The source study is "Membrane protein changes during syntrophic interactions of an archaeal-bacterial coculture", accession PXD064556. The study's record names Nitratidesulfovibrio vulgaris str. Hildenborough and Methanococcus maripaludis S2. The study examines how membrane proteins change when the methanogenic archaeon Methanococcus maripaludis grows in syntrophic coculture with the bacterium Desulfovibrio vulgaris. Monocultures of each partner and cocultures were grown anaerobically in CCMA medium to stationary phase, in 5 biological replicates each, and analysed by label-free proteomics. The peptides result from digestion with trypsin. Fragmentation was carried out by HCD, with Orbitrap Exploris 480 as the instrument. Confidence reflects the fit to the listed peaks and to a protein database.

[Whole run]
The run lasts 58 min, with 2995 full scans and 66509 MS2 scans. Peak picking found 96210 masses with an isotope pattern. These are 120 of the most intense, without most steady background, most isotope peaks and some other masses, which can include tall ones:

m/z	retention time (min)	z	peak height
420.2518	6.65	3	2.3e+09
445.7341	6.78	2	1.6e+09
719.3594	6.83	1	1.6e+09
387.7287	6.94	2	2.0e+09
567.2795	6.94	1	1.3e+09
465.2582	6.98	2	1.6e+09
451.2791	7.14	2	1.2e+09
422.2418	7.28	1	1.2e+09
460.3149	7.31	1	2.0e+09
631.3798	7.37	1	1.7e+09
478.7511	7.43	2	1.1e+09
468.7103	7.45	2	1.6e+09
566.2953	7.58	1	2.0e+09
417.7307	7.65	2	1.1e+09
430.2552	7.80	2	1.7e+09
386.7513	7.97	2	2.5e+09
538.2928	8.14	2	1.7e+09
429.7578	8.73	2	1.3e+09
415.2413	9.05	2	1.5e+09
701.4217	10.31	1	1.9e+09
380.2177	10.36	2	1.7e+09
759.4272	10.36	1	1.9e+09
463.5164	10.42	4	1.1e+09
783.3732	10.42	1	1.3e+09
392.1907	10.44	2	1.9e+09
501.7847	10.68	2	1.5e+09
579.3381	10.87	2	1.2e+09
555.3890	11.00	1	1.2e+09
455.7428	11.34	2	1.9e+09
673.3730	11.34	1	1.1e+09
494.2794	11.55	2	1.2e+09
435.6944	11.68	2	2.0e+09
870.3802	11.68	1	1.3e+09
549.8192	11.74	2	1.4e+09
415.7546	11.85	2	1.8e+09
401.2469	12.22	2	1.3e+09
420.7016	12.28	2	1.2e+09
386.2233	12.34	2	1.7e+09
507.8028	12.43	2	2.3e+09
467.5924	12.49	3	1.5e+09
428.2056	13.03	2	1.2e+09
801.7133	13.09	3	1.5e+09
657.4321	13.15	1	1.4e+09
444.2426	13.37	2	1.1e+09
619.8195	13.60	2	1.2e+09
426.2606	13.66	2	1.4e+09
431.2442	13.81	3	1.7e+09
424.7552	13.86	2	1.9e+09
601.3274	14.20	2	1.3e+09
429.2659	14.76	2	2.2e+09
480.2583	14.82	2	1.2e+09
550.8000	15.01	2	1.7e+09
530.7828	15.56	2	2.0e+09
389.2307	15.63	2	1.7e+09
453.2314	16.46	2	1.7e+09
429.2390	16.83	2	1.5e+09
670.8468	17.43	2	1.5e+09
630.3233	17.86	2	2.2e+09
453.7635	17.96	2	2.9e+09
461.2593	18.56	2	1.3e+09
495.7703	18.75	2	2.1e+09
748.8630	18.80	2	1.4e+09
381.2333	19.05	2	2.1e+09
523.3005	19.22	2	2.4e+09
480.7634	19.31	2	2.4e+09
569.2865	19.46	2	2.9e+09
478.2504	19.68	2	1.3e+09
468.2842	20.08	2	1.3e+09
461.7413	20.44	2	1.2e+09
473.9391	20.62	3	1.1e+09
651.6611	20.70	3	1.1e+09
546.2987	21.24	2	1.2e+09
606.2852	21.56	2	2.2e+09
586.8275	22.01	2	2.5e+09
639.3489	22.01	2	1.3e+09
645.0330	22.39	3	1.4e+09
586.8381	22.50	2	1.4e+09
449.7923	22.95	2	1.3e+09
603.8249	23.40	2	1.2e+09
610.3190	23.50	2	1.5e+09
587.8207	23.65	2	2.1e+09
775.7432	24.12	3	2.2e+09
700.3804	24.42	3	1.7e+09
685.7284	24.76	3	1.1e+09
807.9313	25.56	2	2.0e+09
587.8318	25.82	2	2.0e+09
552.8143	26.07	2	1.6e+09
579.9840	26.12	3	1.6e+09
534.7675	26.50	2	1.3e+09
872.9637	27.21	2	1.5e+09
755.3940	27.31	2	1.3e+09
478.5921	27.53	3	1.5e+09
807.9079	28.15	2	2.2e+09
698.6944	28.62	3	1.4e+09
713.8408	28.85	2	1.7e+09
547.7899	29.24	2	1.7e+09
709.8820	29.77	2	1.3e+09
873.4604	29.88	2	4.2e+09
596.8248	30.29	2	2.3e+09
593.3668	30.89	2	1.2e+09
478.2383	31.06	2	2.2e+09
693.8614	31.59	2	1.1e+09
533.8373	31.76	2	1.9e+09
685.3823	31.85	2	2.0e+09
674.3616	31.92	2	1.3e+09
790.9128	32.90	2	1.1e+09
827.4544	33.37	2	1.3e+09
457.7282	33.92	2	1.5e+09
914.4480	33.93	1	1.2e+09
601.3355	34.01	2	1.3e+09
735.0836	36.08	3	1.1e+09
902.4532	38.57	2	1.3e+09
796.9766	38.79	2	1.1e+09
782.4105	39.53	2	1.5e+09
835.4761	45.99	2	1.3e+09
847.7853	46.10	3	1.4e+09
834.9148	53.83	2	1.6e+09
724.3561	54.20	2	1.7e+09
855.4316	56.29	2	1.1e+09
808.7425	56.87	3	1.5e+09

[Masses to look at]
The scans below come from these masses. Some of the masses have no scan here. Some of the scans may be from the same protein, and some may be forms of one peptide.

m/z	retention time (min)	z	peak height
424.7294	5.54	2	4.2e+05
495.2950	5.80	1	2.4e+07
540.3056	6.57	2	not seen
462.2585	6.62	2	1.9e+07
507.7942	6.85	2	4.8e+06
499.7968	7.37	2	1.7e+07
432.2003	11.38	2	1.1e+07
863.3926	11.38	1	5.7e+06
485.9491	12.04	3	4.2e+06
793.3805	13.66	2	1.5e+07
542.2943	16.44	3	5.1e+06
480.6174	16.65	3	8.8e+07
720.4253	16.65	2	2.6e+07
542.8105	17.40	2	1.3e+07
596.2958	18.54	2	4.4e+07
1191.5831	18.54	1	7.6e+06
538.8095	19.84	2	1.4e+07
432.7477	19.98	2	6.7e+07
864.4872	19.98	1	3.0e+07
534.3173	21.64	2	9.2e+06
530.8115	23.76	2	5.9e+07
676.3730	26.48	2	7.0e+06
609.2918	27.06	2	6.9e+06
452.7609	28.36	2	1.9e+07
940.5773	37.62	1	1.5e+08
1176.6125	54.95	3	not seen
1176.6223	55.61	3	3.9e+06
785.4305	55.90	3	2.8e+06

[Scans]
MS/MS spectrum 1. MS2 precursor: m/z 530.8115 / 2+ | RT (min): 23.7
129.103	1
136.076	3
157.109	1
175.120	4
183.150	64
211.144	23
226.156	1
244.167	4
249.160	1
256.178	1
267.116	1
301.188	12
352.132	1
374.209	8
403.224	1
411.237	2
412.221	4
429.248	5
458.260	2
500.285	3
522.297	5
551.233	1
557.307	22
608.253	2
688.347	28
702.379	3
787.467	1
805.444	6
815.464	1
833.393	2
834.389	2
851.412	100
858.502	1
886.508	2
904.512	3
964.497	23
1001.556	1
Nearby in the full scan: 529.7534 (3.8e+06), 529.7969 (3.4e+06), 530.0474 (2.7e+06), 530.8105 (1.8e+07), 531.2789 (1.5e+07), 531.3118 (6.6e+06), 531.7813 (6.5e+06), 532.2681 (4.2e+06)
Best candidate: RVPMFAIAR [90%]
From: Large ribosomal subunit protein eL39 (rpl39e, Q6M0V9, Methanococcus maripaludis)
Interpreted peaks: y1 +R at 175.120; y7 at 805.444; y7^2 at 403.224; y8 +V at 904.512; b2 +RV at 256.178; b6 at 702.379; b7 +I at 815.464; b8 +A at 886.508; y1-H2O at 157.109; a7 at 787.467; a8 at 858.502; precursor-NH3^2 at 522.297

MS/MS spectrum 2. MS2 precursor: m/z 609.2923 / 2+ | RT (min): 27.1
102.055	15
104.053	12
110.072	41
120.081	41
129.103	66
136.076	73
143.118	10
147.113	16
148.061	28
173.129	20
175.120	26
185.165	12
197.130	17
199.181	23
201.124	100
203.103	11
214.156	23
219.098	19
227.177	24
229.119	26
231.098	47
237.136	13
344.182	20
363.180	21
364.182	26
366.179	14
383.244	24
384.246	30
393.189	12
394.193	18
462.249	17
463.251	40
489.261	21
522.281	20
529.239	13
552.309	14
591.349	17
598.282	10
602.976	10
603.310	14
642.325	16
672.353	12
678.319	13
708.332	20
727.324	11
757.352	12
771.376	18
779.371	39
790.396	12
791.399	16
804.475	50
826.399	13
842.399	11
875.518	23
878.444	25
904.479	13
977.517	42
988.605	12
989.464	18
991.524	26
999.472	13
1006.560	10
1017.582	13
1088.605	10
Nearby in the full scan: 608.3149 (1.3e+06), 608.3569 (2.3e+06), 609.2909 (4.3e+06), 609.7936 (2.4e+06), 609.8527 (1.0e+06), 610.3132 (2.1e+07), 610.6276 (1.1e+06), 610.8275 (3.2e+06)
Best candidate: DLYVEHIEAE [99%]
From: Hydrogenase maturation factor HypA 1 (hypA1, Q729M2, Nitratidesulfovibrio vulgaris)
Interpreted peaks: y1 +E at 148.061; y2 +A at 219.098; y5 +HIE at 598.282; y6 +E at 727.324; y7 +V at 826.399; y8 +Y at 989.464; b2 +DL at 229.119; b6 at 757.352; b8 +IE at 999.472; a2 at 201.124; a3 at 364.182; internal VEH at 366.179; internal YVEH at 529.239; imm E at 102.055; imm H at 110.072; imm Y at 136.076

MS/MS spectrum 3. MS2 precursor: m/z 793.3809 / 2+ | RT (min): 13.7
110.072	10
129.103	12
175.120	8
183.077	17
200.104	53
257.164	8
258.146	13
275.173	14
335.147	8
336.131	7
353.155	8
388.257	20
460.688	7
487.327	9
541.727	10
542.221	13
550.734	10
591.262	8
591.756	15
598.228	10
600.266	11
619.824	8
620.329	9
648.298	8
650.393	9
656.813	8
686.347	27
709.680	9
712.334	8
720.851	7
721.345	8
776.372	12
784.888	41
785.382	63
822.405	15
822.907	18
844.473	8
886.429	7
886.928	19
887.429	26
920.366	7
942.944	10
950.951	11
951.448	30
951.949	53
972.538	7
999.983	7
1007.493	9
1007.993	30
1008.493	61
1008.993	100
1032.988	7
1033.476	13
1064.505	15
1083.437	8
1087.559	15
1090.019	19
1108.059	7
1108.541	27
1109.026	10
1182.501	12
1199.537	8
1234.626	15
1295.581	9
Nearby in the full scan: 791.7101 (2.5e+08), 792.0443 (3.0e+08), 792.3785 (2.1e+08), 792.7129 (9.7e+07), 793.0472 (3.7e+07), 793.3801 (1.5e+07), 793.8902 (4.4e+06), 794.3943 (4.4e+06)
Best candidate: no confident match

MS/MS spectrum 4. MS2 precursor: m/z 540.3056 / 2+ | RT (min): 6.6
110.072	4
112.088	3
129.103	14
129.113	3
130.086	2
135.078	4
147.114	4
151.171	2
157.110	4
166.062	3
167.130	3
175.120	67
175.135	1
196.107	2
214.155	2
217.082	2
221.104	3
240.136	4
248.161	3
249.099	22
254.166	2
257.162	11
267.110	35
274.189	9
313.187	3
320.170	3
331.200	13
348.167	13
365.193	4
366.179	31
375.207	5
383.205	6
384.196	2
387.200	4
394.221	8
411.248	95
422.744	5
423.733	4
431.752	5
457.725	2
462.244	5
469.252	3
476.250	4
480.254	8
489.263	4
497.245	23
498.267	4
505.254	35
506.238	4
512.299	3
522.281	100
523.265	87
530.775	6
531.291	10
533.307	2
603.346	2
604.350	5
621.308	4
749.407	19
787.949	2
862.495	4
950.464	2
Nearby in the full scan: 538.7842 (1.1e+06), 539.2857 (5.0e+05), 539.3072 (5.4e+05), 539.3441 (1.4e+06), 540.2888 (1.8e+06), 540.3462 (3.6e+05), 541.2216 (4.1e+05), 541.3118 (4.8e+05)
Best candidate: RTEPHKPSK [80%]
From: Small ribosomal subunit protein uS9 (rps9, Q6LXM5, Methanococcus maripaludis), if the peptide is right
Interpreted peaks: y1 +K at 147.114; y3 +PS at 331.200; y8^2 at 462.244; b3 +RTE at 387.200; b5 +PH at 621.308; b6 +K at 749.407; b6^2 at 375.207; b7^2 +P at 423.733; y1-H2O at 129.103; y1-NH3 at 130.086; y3-H2O at 313.187; a1 at 129.113; precursor-H2O^2 at 531.291; imm H at 110.072; imm R-NH3 at 112.088

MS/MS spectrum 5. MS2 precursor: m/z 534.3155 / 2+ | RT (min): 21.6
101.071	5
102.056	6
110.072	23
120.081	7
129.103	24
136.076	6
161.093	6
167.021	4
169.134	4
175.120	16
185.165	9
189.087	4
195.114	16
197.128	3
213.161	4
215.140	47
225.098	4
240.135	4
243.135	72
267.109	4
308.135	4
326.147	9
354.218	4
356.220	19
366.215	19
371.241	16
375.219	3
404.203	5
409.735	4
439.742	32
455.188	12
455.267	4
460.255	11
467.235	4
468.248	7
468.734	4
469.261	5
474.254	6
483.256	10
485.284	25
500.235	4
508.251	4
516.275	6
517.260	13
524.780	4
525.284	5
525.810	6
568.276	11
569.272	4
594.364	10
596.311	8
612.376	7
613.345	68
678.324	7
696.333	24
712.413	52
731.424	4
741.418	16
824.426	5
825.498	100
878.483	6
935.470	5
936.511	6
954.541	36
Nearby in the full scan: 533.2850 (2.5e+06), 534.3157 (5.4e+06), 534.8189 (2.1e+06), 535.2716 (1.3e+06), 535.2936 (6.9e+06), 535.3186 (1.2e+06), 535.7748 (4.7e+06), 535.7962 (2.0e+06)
Best candidate: IELVQNPVR [99%]
From: Hydrogenase maturation factor HypA 1 (hypA1, Q729M2, Nitratidesulfovibrio vulgaris)
Interpreted peaks: y1 +R at 175.120; y3 +PV at 371.241; y4 +N at 485.284; y5 +Q at 613.345; y6 +V at 712.413; y7 +L at 825.498; y8 +E at 954.541; b2 +IE at 243.135; b3 +L at 356.220; y3-NH3 at 354.218; y8-NH3^2 at 469.261; a2 at 215.140; internal PV-CO at 169.134; internal LV-CO at 185.165; internal PV at 197.128; internal LV at 213.161; imm Q at 101.071; imm E at 102.056

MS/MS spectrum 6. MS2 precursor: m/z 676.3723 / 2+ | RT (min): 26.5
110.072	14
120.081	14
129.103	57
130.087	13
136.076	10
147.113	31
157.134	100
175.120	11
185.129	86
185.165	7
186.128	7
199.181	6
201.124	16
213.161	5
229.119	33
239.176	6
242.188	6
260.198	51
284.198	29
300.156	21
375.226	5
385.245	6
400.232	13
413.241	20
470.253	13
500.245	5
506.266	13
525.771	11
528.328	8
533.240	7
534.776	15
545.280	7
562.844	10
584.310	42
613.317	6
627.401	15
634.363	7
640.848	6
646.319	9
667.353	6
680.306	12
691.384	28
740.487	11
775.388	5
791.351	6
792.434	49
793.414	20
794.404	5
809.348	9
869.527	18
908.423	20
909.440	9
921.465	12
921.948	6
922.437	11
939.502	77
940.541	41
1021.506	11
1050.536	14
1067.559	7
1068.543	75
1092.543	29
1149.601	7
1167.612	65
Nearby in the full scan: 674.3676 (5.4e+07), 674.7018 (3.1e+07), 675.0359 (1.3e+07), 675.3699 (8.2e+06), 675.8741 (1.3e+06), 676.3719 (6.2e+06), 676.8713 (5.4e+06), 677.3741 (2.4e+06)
Best candidate: AIVEFTGKMDLK [99%]
From: Small ribosomal subunit protein uS9 (rps9, Q6LXM5, Methanococcus maripaludis)
Interpreted peaks: y1 +K at 147.113; y2 +L at 260.198; y3 +D at 375.226; y4 +M at 506.266; y5 +K at 634.363; y6 +G at 691.384; y7 +T at 792.434; y8 +F at 939.502; y8^2 at 470.253; y9 +E at 1068.543; y9^2 at 534.776; y10 +V at 1167.612; y10^2 at 584.310; y11^2 +I at 640.848; b2 +AI at 185.129; b3 +V at 284.198; b4 +E at 413.241; b10 at 1092.543; y1-H2O at 129.103; y1-NH3 at 130.087; y2-H2O at 242.188; y9-H2O at 1050.536; y9-H2O^2 at 525.771; y10-H2O at 1149.601; a2 at 157.134; a4 at 385.245; internal IV-CO at 185.165; internal IV at 213.161; imm F at 120.081
Further peaks fit a co-eluting peptide: LDALAEIVKPQR, charge 2, m/z 676.90; its peaks: y1 at 175.120; b2 at 229.119; b3 at 300.156; y3 at 400.232; y4 at 528.328; b6 at 613.317; y5 at 627.401; y7 at 869.527

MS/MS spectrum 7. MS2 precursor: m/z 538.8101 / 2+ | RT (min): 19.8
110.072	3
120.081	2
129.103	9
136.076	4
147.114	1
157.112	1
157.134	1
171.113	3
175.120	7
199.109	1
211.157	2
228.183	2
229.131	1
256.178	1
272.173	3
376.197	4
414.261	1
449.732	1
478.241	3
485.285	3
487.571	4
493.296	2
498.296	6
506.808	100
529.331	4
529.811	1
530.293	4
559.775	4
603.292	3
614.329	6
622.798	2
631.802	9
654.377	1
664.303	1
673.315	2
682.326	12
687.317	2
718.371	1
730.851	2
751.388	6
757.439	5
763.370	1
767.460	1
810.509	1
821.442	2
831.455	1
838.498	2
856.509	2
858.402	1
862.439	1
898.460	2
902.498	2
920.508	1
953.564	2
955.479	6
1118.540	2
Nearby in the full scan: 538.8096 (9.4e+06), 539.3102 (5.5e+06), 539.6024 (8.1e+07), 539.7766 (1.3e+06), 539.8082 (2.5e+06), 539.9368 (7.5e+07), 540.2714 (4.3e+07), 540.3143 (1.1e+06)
Against scan 1, the neutral mass is about 16.00 Da heavier. Recurring here: that scan's b2 and y1. Moved by the same mass: scan 1's b6 to 718.371, b7 to 831.455, b8 to 902.498, y7 to 821.442, y8 to 920.508.
Best candidate: RVPM[Oxidation]FAIAR [90%]
From: Large ribosomal subunit protein eL39 (rpl39e, Q6M0V9, Methanococcus maripaludis)
Interpreted peaks: y1 +R at 175.120; y7 at 821.442; y8 +V at 920.508; b2 +RV at 256.178; b6 at 718.371; b7 +I at 831.455; b8 +A at 902.498; y2-NH3 at 229.131; y7-CH4SO at 757.439; y8-CH4SO at 856.509; b6-CH4SO at 654.377; b7-CH4SO at 767.460; b8-CH4SO at 838.498; a2 at 228.183; precursor-CH4SO^2 at 506.808; precursor-NH3^2 at 530.293; imm F at 120.081
Further peaks fit a co-eluting peptide: GVPTGSYGFHENVPR, charge 3, m/z 539.60; its peaks: y2 at 272.173; y4 at 485.285; y5 at 614.329; y6 at 751.388; y7 at 898.460; y8 at 955.479; y9 at 1118.540

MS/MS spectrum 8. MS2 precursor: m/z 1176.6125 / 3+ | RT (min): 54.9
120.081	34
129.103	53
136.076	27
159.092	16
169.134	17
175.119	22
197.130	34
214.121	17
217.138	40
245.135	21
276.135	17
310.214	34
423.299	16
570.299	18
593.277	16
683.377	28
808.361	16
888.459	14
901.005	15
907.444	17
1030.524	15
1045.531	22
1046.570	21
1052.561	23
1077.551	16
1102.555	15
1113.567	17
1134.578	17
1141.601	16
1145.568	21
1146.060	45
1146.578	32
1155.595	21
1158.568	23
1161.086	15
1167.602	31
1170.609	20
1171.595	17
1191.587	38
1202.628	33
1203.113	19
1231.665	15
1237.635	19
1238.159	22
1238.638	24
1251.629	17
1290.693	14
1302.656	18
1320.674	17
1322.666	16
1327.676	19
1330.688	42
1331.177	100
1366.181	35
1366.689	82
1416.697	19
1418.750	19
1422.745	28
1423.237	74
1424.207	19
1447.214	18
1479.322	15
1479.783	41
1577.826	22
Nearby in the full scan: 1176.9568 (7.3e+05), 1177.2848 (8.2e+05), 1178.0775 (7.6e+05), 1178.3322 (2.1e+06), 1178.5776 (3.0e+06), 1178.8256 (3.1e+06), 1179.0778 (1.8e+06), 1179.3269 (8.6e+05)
Best candidate: LMEPVILAGEALSN[Deamidated]IDVDIDVKGGGIVSQMDATR [60%]
From: Small ribosomal subunit protein uS9 (rps9, Q6LXM5, Methanococcus maripaludis), if the peptide is right
Interpreted peaks: y1 +R at 175.119; y5 at 593.277; y7 +SQ at 808.361; y8 +V at 907.444; y10 +GI at 1077.551; y11 +G at 1134.578; y12 +G at 1191.587; y14 +VK at 1418.750; y21^2 at 1102.555; y22^2 +S at 1146.060; y23^2 +L at 1202.628; y24^2 +A at 1238.159; y25^2 +E at 1302.656; y26^2 +G at 1331.177; y27^2 +A at 1366.689; y28^2 +L at 1423.237; y29^2 +I at 1479.783; y31^2 +PV at 1577.826; b2 +LM at 245.135; b5 +EPV at 570.299; b6 +I at 683.377; y26-NH3^2 at 1322.666; b14-NH3 at 1422.745; a2 at 217.138; precursor-H2O^3 at 1170.609; internal PV-CO at 169.134; internal PV at 197.130; internal PVI at 310.214; internal PVIL at 423.299

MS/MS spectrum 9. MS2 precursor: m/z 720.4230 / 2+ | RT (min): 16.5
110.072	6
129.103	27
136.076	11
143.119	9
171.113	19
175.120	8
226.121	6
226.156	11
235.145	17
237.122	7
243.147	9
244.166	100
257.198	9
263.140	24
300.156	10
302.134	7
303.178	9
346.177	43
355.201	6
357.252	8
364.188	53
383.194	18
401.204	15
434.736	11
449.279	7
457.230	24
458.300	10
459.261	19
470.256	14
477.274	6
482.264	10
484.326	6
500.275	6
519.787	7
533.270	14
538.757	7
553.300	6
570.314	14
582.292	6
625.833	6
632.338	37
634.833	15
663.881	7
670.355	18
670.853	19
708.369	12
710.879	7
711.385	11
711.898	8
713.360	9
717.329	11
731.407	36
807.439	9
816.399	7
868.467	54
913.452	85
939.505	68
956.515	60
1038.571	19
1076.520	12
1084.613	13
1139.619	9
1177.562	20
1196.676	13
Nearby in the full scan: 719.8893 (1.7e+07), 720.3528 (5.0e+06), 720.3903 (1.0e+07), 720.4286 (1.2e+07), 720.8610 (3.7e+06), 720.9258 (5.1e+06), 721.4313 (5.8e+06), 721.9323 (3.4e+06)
Best candidate: INKKPLELMEPK [90%]
From: Small ribosomal subunit protein uS9 (rps9, Q6LXM5, Methanococcus maripaludis)
Interpreted peaks: y2 +PK at 244.166; y8 at 956.515; y9 +K at 1084.613; y11^2 +NK at 663.881; b4 at 484.326; b10 at 1196.676; y1-H2O at 129.103; y2-H2O at 226.156; y3-H2O at 355.201
Further peaks fit a co-eluting peptide: VAETVAHVVTEGAR, charge 2, m/z 719.89; its peaks: b2 at 171.113; y1 at 175.120; b3 at 300.156; y3 at 303.178; b4 at 401.204; b5 at 500.275; y5 at 533.270; y6 at 632.338; b7 at 708.369; y7 at 731.407; b8 at 807.439; y8 at 868.467; y9 at 939.505; y10 at 1038.571; y11 at 1139.619

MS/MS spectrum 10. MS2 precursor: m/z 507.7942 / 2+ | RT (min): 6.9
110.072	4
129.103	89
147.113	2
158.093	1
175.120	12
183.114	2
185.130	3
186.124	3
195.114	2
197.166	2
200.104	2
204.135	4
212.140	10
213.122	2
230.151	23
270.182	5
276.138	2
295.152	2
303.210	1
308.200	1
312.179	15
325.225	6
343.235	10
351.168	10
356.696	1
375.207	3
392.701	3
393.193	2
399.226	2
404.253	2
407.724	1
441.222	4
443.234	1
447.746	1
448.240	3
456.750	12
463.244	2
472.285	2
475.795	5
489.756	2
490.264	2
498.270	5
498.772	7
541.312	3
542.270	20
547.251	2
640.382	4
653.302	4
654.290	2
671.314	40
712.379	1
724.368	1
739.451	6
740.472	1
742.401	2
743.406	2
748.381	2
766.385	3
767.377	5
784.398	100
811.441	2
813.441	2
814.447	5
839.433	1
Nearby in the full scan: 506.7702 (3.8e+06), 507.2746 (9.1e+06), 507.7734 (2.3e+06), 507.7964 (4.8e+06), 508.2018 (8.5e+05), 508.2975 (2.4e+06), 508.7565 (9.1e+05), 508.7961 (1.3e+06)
Best candidate: M[Oxidation]KVVHTVGK [90%]
From: Small ribosomal subunit protein uS9 (rps9, Q6LXM5, Methanococcus maripaludis)
Interpreted peaks: y1 +K at 147.113; y2 +G at 204.135; y4 +TV at 404.253; y5 +H at 541.312; y6 +V at 640.382; y7 +V at 739.451; b2 +M[Oxidation]K at 276.138; b3 +V at 375.207; b6 +VHT at 712.379; b6^2 at 356.696; y1-H2O at 129.103; y2-H2O at 186.124; y6-NH3^2 at 312.179; b2-CH4SO at 212.140; precursor-CH4SO^2 at 475.795; imm H at 110.072

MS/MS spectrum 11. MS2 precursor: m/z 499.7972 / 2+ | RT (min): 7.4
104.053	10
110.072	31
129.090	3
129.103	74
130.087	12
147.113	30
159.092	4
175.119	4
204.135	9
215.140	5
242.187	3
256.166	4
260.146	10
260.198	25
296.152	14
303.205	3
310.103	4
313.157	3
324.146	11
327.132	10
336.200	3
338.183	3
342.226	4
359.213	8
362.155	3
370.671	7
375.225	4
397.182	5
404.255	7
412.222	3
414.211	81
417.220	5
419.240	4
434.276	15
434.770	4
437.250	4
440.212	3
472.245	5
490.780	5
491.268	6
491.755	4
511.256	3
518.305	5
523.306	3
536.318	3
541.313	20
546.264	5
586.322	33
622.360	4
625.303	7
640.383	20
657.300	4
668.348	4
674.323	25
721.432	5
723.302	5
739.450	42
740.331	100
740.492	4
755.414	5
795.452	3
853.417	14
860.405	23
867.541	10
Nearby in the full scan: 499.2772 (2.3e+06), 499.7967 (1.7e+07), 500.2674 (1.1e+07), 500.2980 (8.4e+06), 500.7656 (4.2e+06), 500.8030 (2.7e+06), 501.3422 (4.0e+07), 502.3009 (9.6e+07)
Compared with scan 10, the neutral mass is about 15.99 Da lighter. Shared peaks include scan 10's y1, y2, y4, y5, y6 and y7. Shifted by that mass: scan 10's b2 to 260.146, b3 to 359.213.
Best candidate: MKVVHTVGK [99%]
From: Small ribosomal subunit protein uS9 (rps9, Q6LXM5, Methanococcus maripaludis)
Interpreted peaks: y1 +K at 147.113; y2 +G at 204.135; y3 +V at 303.205; y4 +T at 404.255; y5 +H at 541.313; y6 +V at 640.383; y7 +V at 739.450; y8 +K at 867.541; y8^2 at 434.276; b2 +MK at 260.146; b3 +V at 359.213; b7 at 795.452; y1-H2O at 129.103; y1-NH3 at 130.087; y5-H2O at 523.306; y7-H2O at 721.432; internal VHT at 338.183; internal VVHT at 437.250; imm M at 104.053; imm H at 110.072
Further peaks fit a co-eluting peptide: HWQEQGGR, charge 2, m/z 499.24; its peaks: y1 at 175.119; b2 at 324.146; y4 at 417.220; y5 at 546.264; y6 at 674.323; y7 at 860.405

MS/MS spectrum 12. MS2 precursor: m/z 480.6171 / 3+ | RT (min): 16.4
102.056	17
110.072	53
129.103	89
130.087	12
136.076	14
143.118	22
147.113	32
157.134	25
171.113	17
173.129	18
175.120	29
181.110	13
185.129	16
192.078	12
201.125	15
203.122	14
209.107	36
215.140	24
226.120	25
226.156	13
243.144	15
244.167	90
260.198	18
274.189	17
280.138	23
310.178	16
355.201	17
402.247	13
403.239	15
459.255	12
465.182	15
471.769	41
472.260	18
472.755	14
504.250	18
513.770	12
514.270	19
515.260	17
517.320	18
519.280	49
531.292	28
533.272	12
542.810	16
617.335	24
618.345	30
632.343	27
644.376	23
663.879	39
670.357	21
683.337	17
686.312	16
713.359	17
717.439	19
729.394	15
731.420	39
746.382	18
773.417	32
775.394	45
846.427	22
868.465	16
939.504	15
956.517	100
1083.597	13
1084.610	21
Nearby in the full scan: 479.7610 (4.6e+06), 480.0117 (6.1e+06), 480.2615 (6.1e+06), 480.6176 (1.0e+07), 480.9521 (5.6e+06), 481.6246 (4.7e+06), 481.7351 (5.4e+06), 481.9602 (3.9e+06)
Same neutral mass as scan 9, at another charge and at about the same time. Recurring here: that scan's y2, y8, y9 and y11^2.
Best candidate: INKKPLELMEPK [99%]
From: Small ribosomal subunit protein uS9 (rps9, Q6LXM5, Methanococcus maripaludis)
Interpreted peaks: y1 +K at 147.113; y2 +P at 244.167; y4 +ME at 504.250; y5 +L at 617.335; y6 +E at 746.382; y8 +PL at 956.517; y9 +K at 1084.610; y9^2 at 542.810; y11^2 +NK at 663.879; y1-H2O at 129.103; y1-NH3 at 130.087; y2-H2O at 226.156; y3-H2O at 355.201; internal PLELME at 713.359; imm E at 102.056
Further peaks fit a co-eluting peptide: AHAIDRAAHTVEIENLR, charge 4, m/z 479.76; its peaks: y1 at 175.120; y3 at 402.247; y4 at 531.292; y5 at 644.376; y6 at 773.417

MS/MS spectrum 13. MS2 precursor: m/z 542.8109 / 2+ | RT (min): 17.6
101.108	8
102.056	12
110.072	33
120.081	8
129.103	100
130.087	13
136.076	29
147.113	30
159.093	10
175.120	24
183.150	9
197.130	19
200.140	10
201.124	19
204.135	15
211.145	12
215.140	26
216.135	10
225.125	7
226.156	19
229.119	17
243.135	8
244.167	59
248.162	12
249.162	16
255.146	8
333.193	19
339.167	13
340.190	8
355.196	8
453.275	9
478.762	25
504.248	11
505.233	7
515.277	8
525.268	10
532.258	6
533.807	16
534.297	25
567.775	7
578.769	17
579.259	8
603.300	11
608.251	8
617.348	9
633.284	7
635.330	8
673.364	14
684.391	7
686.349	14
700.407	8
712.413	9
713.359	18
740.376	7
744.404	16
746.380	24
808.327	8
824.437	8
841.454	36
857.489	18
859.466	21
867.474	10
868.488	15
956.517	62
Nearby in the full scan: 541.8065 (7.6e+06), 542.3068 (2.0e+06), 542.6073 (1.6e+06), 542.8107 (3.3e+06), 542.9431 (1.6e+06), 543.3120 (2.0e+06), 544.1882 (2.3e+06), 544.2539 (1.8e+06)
Compared with scan 12, the neutral mass is about 355.22 Da lighter. Recurring here: scan 12's y1, y2, y4, y6 and y8.
Best candidate: KPLELMEPK [99%]
From: Small ribosomal subunit protein uS9 (rps9, Q6LXM5, Methanococcus maripaludis)
Interpreted peaks: y1 +K at 147.113; y2 +P at 244.167; y4 +ME at 504.248; y6 +EL at 746.380; y7 +L at 859.466; y8 +P at 956.517; y8^2 at 478.762; b2 +KP at 226.156; b6 at 712.413; b7 +E at 841.454; y1-H2O at 129.103; y1-NH3 at 130.087; y3-H2O at 355.196; a1 at 101.108; precursor-H2O^2 at 533.807; precursor-NH3^2 at 534.297; internal PLE at 340.190; internal PLEL at 453.275; internal PLELME at 713.359; imm E at 102.056

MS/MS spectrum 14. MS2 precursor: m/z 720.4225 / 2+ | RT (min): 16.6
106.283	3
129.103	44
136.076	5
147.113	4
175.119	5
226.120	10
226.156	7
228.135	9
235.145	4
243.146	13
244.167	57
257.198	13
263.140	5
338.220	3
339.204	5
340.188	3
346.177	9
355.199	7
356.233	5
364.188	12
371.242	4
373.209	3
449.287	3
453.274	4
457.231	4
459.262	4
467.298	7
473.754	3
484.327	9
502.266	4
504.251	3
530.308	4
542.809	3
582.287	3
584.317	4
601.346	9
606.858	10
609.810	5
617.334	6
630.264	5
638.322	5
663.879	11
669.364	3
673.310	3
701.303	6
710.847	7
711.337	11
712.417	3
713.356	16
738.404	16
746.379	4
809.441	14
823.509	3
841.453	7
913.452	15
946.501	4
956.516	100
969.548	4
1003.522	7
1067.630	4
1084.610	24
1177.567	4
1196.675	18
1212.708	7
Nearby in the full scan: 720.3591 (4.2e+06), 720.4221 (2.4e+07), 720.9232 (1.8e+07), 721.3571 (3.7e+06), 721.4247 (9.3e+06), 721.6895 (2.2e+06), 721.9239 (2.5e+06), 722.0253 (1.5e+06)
Same neutral mass as scan 12, at another charge and at about the same time. Recurring here: scan 12's y2, y4, y5, y6, y8, y9, y9^2 and y11^2.
Best candidate: INKKPLELMEPK [99%]
From: Small ribosomal subunit protein uS9 (rps9, Q6LXM5, Methanococcus maripaludis)
Interpreted peaks: y1 +K at 147.113; y2 +P at 244.167; y3 +E at 373.209; y4 +M at 504.251; y5 +L at 617.334; y6 +E at 746.379; y8 +PL at 956.516; y9 +K at 1084.610; y9^2 at 542.809; y10 +K at 1212.708; y10^2 at 606.858; y11^2 +N at 663.879; b2 +IN at 228.135; b3 +K at 356.233; b4 +K at 484.327; b7 +PLE at 823.509; b9 +LM at 1067.630; b10 +E at 1196.675; y1-H2O at 129.103; y2-H2O at 226.156; y3-H2O at 355.199; y7-H2O at 841.453; b3-H2O at 338.220; b3-NH3 at 339.204; b4-NH3 at 467.298; internal NK at 243.146; internal KK at 257.198; internal PLE at 340.188; internal NKK at 371.242; internal PLEL at 453.274; internal PLELM at 584.317; internal PLELME at 713.356

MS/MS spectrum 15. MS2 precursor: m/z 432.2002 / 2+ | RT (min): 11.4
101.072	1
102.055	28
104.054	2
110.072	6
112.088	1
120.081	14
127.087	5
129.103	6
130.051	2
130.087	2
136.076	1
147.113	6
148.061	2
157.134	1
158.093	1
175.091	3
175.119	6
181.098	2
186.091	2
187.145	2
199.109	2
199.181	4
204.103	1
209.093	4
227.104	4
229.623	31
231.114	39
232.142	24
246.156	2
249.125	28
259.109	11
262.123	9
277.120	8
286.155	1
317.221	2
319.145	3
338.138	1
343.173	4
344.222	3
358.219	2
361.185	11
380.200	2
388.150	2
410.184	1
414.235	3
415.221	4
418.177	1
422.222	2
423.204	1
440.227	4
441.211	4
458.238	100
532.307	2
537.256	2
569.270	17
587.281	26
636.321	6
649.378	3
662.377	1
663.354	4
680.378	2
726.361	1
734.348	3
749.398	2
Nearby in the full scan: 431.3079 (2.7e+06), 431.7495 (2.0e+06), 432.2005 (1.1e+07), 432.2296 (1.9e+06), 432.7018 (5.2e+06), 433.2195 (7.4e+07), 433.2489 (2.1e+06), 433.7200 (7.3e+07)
Best candidate: EFEPEGR [99%]
From: Hydrogenase maturation factor HypA 1 (hypA1, Q729M2, Nitratidesulfovibrio vulgaris)
Interpreted peaks: y1 +R at 175.119; y2 +G at 232.142; y3 +E at 361.185; y4 +P at 458.238; y4^2 at 229.623; y5 +E at 587.281; y6 +F at 734.348; b2 +EF at 277.120; y1-NH3 at 158.093; y3-H2O at 343.173; y4-H2O at 440.227; y4-NH3 at 441.211; y5-H2O at 569.270; b2-H2O at 259.109; b3-H2O at 388.150; a1 at 102.055; a2 at 249.125; internal EP-CO at 199.109; internal EP-H2O at 209.093; internal EP at 227.104; imm R-NH3 at 112.088; imm F at 120.081

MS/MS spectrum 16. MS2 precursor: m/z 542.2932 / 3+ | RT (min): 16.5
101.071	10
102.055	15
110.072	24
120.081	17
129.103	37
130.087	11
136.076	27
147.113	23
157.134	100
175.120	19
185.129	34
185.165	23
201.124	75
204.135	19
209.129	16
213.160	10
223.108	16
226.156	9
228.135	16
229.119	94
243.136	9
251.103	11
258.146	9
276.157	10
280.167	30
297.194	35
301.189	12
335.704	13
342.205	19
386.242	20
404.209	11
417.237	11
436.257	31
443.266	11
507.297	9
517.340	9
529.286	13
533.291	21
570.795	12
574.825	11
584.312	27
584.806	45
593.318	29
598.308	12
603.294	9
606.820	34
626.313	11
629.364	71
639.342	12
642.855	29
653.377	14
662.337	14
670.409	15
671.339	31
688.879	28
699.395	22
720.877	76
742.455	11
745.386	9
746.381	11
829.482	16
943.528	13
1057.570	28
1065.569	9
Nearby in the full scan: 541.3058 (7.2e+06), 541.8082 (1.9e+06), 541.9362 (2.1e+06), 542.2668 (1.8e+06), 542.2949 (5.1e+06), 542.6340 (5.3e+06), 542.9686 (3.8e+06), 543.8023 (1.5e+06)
Against scan 6, this peptide measures about 273.13 Da heavier. Shared peaks include scan 6's b2 and y1. Moved by the same mass, divided by the ion's charge: that scan's y7 to 1065.569 (y9 here), y8^2 to 606.820 (y10^2 here), y9^2 to 671.339 (y11^2 here), y10^2 to 720.877 (y12^2 here).
Best candidate: AIVEFTGKM[Oxidation]DLKEK [99%]
From: Small ribosomal subunit protein uS9 (rps9, Q6LXM5, Methanococcus maripaludis)
Interpreted peaks: y1 +K at 147.113; y2 +E at 276.157; y4 +LK at 517.340; y9 at 1065.569; y9^2 at 533.291; y10^2 +F at 606.820; y11^2 +E at 671.339; y12^2 +V at 720.877; b2 +AI at 185.129; y1-H2O at 129.103; y1-NH3 at 130.087; y2-H2O at 258.146; y3-H2O at 386.242; y10-CH4SO^2 at 574.825; y10-NH3^2 at 598.308; y11-CH4SO^2 at 639.342; y11-H2O^2 at 662.337; y12-CH4SO^2 at 688.879; a2 at 157.134; internal IVE at 342.205; imm E at 102.055; imm F at 120.081

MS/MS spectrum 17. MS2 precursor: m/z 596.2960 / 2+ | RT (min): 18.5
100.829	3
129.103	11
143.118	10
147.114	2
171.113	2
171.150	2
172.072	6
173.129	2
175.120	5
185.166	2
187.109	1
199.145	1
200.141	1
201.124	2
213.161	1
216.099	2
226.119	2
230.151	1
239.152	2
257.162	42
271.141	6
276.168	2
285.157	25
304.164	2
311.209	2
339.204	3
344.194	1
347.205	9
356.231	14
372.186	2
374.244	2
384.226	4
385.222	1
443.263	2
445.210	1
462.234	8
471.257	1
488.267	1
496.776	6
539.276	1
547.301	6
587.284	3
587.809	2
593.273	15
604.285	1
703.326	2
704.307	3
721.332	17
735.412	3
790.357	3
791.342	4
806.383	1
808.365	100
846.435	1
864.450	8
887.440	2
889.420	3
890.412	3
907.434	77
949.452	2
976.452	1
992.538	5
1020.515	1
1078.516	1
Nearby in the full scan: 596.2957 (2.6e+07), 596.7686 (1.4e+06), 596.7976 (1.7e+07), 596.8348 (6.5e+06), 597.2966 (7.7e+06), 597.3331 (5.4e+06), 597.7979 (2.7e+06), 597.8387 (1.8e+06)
Best candidate: GGGIVSQMDATR [99%]
From: Small ribosomal subunit protein uS9 (rps9, Q6LXM5, Methanococcus maripaludis)
Interpreted peaks: y1 +R at 175.120; y2 +T at 276.168; y3 +A at 347.205; y4 +D at 462.234; y5 +M at 593.273; y6 +Q at 721.332; y7 +S at 808.365; y8 +V at 907.434; y9 +I at 1020.515; y10^2 +G at 539.276; b3 +GGG at 172.072; b4 +I at 285.157; b5 +V at 384.226; b6 +S at 471.257; y4-NH3 at 445.210; y6-H2O at 703.326; y6-NH3 at 704.307; y7-H2O at 790.357; y7-NH3 at 791.342; y8-H2O at 889.420; y8-NH3 at 890.412; a4 at 257.162; a5 at 356.231; a6 at 443.263; internal GI-CO at 143.118; internal GI at 171.113; internal IV-CO at 185.166; internal VS at 187.109; internal IV at 213.161; internal SQ at 216.099

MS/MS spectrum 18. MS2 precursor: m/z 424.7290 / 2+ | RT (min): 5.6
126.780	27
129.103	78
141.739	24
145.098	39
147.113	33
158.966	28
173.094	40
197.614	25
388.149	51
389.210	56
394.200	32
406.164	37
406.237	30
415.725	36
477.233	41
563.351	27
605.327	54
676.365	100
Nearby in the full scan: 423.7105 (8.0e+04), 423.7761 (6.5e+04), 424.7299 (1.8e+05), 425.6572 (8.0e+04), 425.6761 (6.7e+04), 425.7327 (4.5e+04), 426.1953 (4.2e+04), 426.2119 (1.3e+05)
Best candidate: ATAKEGSGK [95%]
From: Small ribosomal subunit protein uS9 (rps9, Q6LXM5, Methanococcus maripaludis)
Interpreted peaks: y1 +K at 147.113; y5 at 477.233; y6 +K at 605.327; y7 +A at 676.365; y8^2 +T at 389.210; b2 +AT at 173.094; y1-H2O at 129.103; a2 at 145.098; precursor-H2O^2 at 415.725

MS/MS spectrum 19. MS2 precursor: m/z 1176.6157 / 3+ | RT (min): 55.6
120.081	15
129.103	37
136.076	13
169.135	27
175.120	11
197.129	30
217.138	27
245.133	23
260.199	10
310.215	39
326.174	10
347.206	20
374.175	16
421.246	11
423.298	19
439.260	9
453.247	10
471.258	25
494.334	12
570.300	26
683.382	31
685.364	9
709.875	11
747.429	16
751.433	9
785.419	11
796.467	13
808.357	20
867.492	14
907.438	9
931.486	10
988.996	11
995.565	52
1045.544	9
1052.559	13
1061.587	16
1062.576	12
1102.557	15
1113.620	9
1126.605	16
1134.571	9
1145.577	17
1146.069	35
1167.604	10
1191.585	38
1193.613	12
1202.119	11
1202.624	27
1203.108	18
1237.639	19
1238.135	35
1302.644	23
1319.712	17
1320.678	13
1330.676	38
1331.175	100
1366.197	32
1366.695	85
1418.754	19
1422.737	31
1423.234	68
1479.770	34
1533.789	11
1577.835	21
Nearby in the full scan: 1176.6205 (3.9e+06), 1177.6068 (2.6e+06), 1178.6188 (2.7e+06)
Best candidate: unknown

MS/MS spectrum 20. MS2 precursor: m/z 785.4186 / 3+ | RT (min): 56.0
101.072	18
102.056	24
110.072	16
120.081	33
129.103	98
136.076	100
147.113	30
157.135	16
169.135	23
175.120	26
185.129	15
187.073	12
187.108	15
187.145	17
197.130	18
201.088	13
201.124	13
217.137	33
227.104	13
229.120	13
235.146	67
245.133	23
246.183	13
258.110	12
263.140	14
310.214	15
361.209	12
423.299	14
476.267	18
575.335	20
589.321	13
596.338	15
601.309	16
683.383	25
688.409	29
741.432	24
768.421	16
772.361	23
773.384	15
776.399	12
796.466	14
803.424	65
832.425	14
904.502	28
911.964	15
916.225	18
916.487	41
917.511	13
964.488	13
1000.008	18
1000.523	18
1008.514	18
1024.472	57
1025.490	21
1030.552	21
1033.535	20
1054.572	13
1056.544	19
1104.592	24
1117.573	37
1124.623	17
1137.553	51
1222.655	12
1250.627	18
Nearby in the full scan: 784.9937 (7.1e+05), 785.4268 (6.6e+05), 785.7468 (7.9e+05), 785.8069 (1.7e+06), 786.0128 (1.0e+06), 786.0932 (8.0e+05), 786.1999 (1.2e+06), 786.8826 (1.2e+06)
Best candidate: LMEPVILAGEALSNIDVDIDVK [90%]
From: Small ribosomal subunit protein uS9 (rps9, Q6LXM5, Methanococcus maripaludis)
Interpreted peaks: y1 +K at 147.113; y2 +V at 246.183; y3 +D at 361.209; y5 +DI at 589.321; y7 +DV at 803.424; y9 +NI at 1030.552; y10 +S at 1117.573; b2 +LM at 245.133; b6 at 683.383; b7 +L at 796.466; y1-H2O at 129.103; a2 at 217.137; internal AGE at 258.110; internal PVI at 310.214; internal PVIL at 423.299; imm E at 102.056

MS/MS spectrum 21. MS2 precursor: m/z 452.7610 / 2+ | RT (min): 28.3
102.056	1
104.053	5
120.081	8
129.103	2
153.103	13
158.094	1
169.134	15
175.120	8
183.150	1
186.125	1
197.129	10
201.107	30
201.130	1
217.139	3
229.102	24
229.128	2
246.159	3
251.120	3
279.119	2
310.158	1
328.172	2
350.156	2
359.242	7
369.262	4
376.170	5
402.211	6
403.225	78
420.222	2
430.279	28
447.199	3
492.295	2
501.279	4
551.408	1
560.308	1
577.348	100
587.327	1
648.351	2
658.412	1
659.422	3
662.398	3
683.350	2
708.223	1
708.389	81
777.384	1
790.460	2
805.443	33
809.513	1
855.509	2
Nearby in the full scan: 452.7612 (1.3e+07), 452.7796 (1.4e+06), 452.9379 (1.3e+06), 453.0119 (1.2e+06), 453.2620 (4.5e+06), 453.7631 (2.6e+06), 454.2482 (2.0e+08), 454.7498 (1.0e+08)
Against scan 1, this peptide measures about 156.10 Da lighter. Shared peaks include that scan's y1, y7 and y7^2.
Best candidate: VPMFAIAR [99%]
From: Large ribosomal subunit protein eL39 (rpl39e, Q6M0V9, Methanococcus maripaludis)
Interpreted peaks: y1 +R at 175.120; y2 +A at 246.159; y3 +I at 359.242; y4 +A at 430.279; y5 +F at 577.348; y6 +M at 708.389; y7 +P at 805.443; y7^2 at 403.225; b2 +VP at 197.129; b3 +M at 328.172; y1-NH3 at 158.094; y2-NH3 at 229.128; b3-H2O at 310.158; a2 at 169.134; internal PM-CO at 201.107; internal PM at 229.102; internal MF-CO at 251.120; internal MF at 279.119; internal MFA at 350.156; internal PMF at 376.170; imm M at 104.053; imm F at 120.081

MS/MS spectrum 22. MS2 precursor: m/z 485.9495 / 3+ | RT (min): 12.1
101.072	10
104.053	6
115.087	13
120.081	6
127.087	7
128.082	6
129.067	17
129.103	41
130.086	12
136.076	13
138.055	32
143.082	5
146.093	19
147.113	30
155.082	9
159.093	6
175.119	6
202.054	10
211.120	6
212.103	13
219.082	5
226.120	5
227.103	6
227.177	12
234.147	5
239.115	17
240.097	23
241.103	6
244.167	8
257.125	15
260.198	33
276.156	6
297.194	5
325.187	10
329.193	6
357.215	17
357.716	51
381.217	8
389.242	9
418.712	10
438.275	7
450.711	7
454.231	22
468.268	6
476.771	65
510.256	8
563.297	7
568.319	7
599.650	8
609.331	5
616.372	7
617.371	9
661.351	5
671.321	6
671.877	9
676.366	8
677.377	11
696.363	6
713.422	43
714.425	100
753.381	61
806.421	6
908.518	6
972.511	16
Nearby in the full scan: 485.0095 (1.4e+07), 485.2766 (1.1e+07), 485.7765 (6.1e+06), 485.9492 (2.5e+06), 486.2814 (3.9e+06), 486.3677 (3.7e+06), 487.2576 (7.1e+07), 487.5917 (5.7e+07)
Relative to scan 9, this peptide measures about 16.00 Da heavier. Shared peaks include that scan's y2. Shifted by that mass, divided by the ion's charge: that scan's y8 to 972.511, y11^2 to 671.877.
Best candidate: INKKPLELM[Oxidation]EPK [90%]
From: Small ribosomal subunit protein uS9 (rps9, Q6LXM5, Methanococcus maripaludis)
Interpreted peaks: y1 +K at 147.113; y2 +P at 244.167; y8 at 972.511; y11^2 +NKK at 671.877; y1-H2O at 129.103; y1-NH3 at 130.086; imm M at 104.053

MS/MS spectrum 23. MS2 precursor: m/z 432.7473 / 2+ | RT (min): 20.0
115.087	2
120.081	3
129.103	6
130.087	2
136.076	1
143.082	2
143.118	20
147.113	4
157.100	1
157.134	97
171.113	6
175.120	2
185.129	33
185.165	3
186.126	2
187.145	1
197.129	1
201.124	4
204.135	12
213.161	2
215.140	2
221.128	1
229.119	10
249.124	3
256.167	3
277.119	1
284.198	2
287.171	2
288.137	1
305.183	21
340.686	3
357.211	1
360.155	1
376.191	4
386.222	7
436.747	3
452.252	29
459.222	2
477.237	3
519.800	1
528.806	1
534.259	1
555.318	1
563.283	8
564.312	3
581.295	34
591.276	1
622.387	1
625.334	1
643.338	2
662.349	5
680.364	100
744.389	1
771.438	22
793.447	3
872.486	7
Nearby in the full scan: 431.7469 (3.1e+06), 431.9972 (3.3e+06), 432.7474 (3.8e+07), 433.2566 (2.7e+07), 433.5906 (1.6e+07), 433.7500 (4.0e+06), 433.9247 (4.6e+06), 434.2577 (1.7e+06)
Relative to scan 6, this peptide measures about 487.25 Da lighter. Shared peaks include that scan's b2, b3 and y1. Shifted by that mass: that scan's y6 to 204.135 (y2 here), y7 to 305.183 (y3 here), y8 to 452.252 (y4 here), y9 to 581.295 (y5 here), y10 to 680.364 (y6 here).
Best candidate: AIVEFTGK [99%]
From: Small ribosomal subunit protein uS9 (rps9, Q6LXM5, Methanococcus maripaludis)
Interpreted peaks: y1 +K at 147.113; y2 +G at 204.135; y3 +T at 305.183; y4 +F at 452.252; y5 +E at 581.295; y6 +V at 680.364; y6^2 at 340.686; y7 +I at 793.447; b2 +AI at 185.129; b3 +V at 284.198; y1-H2O at 129.103; y1-NH3 at 130.087; y2-H2O at 186.126; y3-H2O at 287.171; y5-H2O at 563.283; y6-H2O at 662.349; a2 at 157.134; internal IV-CO at 185.165; internal VE-CO at 201.124; internal IV at 213.161; internal FT-CO at 221.128; internal VE at 229.119; internal FT at 249.124; internal EF at 277.119; internal VEF at 376.191; internal VEFT at 477.237; imm F at 120.081

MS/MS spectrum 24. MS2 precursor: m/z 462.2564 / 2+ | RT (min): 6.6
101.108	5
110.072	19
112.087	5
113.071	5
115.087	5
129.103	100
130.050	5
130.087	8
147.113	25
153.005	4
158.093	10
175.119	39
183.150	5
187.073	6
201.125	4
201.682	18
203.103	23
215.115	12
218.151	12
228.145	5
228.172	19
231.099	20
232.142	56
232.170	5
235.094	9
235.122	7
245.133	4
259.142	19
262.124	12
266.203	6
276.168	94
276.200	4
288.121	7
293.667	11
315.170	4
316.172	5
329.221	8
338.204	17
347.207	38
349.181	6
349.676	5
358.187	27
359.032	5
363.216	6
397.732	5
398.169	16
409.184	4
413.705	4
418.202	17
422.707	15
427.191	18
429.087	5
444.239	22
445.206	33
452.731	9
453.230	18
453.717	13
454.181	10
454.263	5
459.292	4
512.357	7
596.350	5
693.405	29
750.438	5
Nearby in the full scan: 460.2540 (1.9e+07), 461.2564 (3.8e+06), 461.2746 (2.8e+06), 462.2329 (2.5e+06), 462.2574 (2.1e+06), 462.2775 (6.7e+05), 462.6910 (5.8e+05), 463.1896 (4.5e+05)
Best candidate: TEPHKPSK [70%]
From: Small ribosomal subunit protein uS9 (rps9, Q6LXM5, Methanococcus maripaludis), if the peptide is right
Interpreted peaks: y1 +K at 147.113; y4 +KPS at 459.292; y5 +H at 596.350; y6 +P at 693.405; y6^2 at 347.207; b2 +TE at 231.099; y1-H2O at 129.103; y1-NH3 at 130.087; y6-H2O^2 at 338.204; a2 at 203.103; imm K at 101.108; imm H at 110.072

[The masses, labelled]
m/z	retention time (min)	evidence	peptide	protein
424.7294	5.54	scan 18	ATAKEGSGK	rps9
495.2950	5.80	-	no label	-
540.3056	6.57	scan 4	RTEPHKPSK (uncertain)	rps9, if the peptide is right
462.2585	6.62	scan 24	TEPHKPSK (uncertain)	rps9, if the peptide is right
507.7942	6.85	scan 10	M[Oxidation]KVVHTVGK	rps9
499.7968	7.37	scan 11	MKVVHTVGK	rps9
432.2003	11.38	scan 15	EFEPEGR	hypA1
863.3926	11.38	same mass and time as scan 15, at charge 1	EFEPEGR	hypA1
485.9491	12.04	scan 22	INKKPLELM[Oxidation]EPK	rps9
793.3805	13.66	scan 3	no label	-
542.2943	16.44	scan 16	AIVEFTGKM[Oxidation]DLKEK	rps9
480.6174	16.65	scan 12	INKKPLELMEPK	rps9
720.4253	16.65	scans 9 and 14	INKKPLELMEPK	rps9
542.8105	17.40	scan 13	KPLELMEPK	rps9
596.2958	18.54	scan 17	GGGIVSQMDATR	rps9
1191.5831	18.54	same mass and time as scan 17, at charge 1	GGGIVSQMDATR	rps9
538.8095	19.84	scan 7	RVPM[Oxidation]FAIAR	rpl39e
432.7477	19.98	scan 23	AIVEFTGK	rps9
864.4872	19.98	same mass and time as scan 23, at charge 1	AIVEFTGK	rps9
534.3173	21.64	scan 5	IELVQNPVR	hypA1
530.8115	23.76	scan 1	RVPMFAIAR	rpl39e
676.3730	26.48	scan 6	AIVEFTGKMDLK	rps9
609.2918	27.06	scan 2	DLYVEHIEAE	hypA1
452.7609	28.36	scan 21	VPMFAIAR	rpl39e
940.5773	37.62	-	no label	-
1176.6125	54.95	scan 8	LMEPVILAGEALSN[Deamidated]IDVDIDVKGGGIVSQMDATR (uncertain)	rps9, if the peptide is right
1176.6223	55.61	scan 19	no label	-
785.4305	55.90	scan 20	LMEPVILAGEALSNIDVDIDVK	rps9

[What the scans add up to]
- Scans 1, 7 and 21: 2 peptides of Large ribosomal subunit protein eL39 (rpl39e, Q6M0V9, Methanococcus maripaludis). These scans cover residues 22-30 of its 51 residues.
- Scans 2, 5 and 15: 3 peptides of Hydrogenase maturation factor HypA 1 (hypA1, Q729M2, Nitratidesulfovibrio vulgaris). These scans cover residues 62-70, 79-85 and 108-117 of its 117 residues.
- Scans 6, 9, 10, 11, 12, 13, 14, 16, 17, 18, 20, 22 and 23: 9 peptides of Small ribosomal subunit protein uS9 (rps9, Q6LXM5, Methanococcus maripaludis). These scans cover residues 1-9, 17-25, 28-39, 45-78 and 84-97 of its 134 residues. Scans 4, 8 and 24 may belong here too.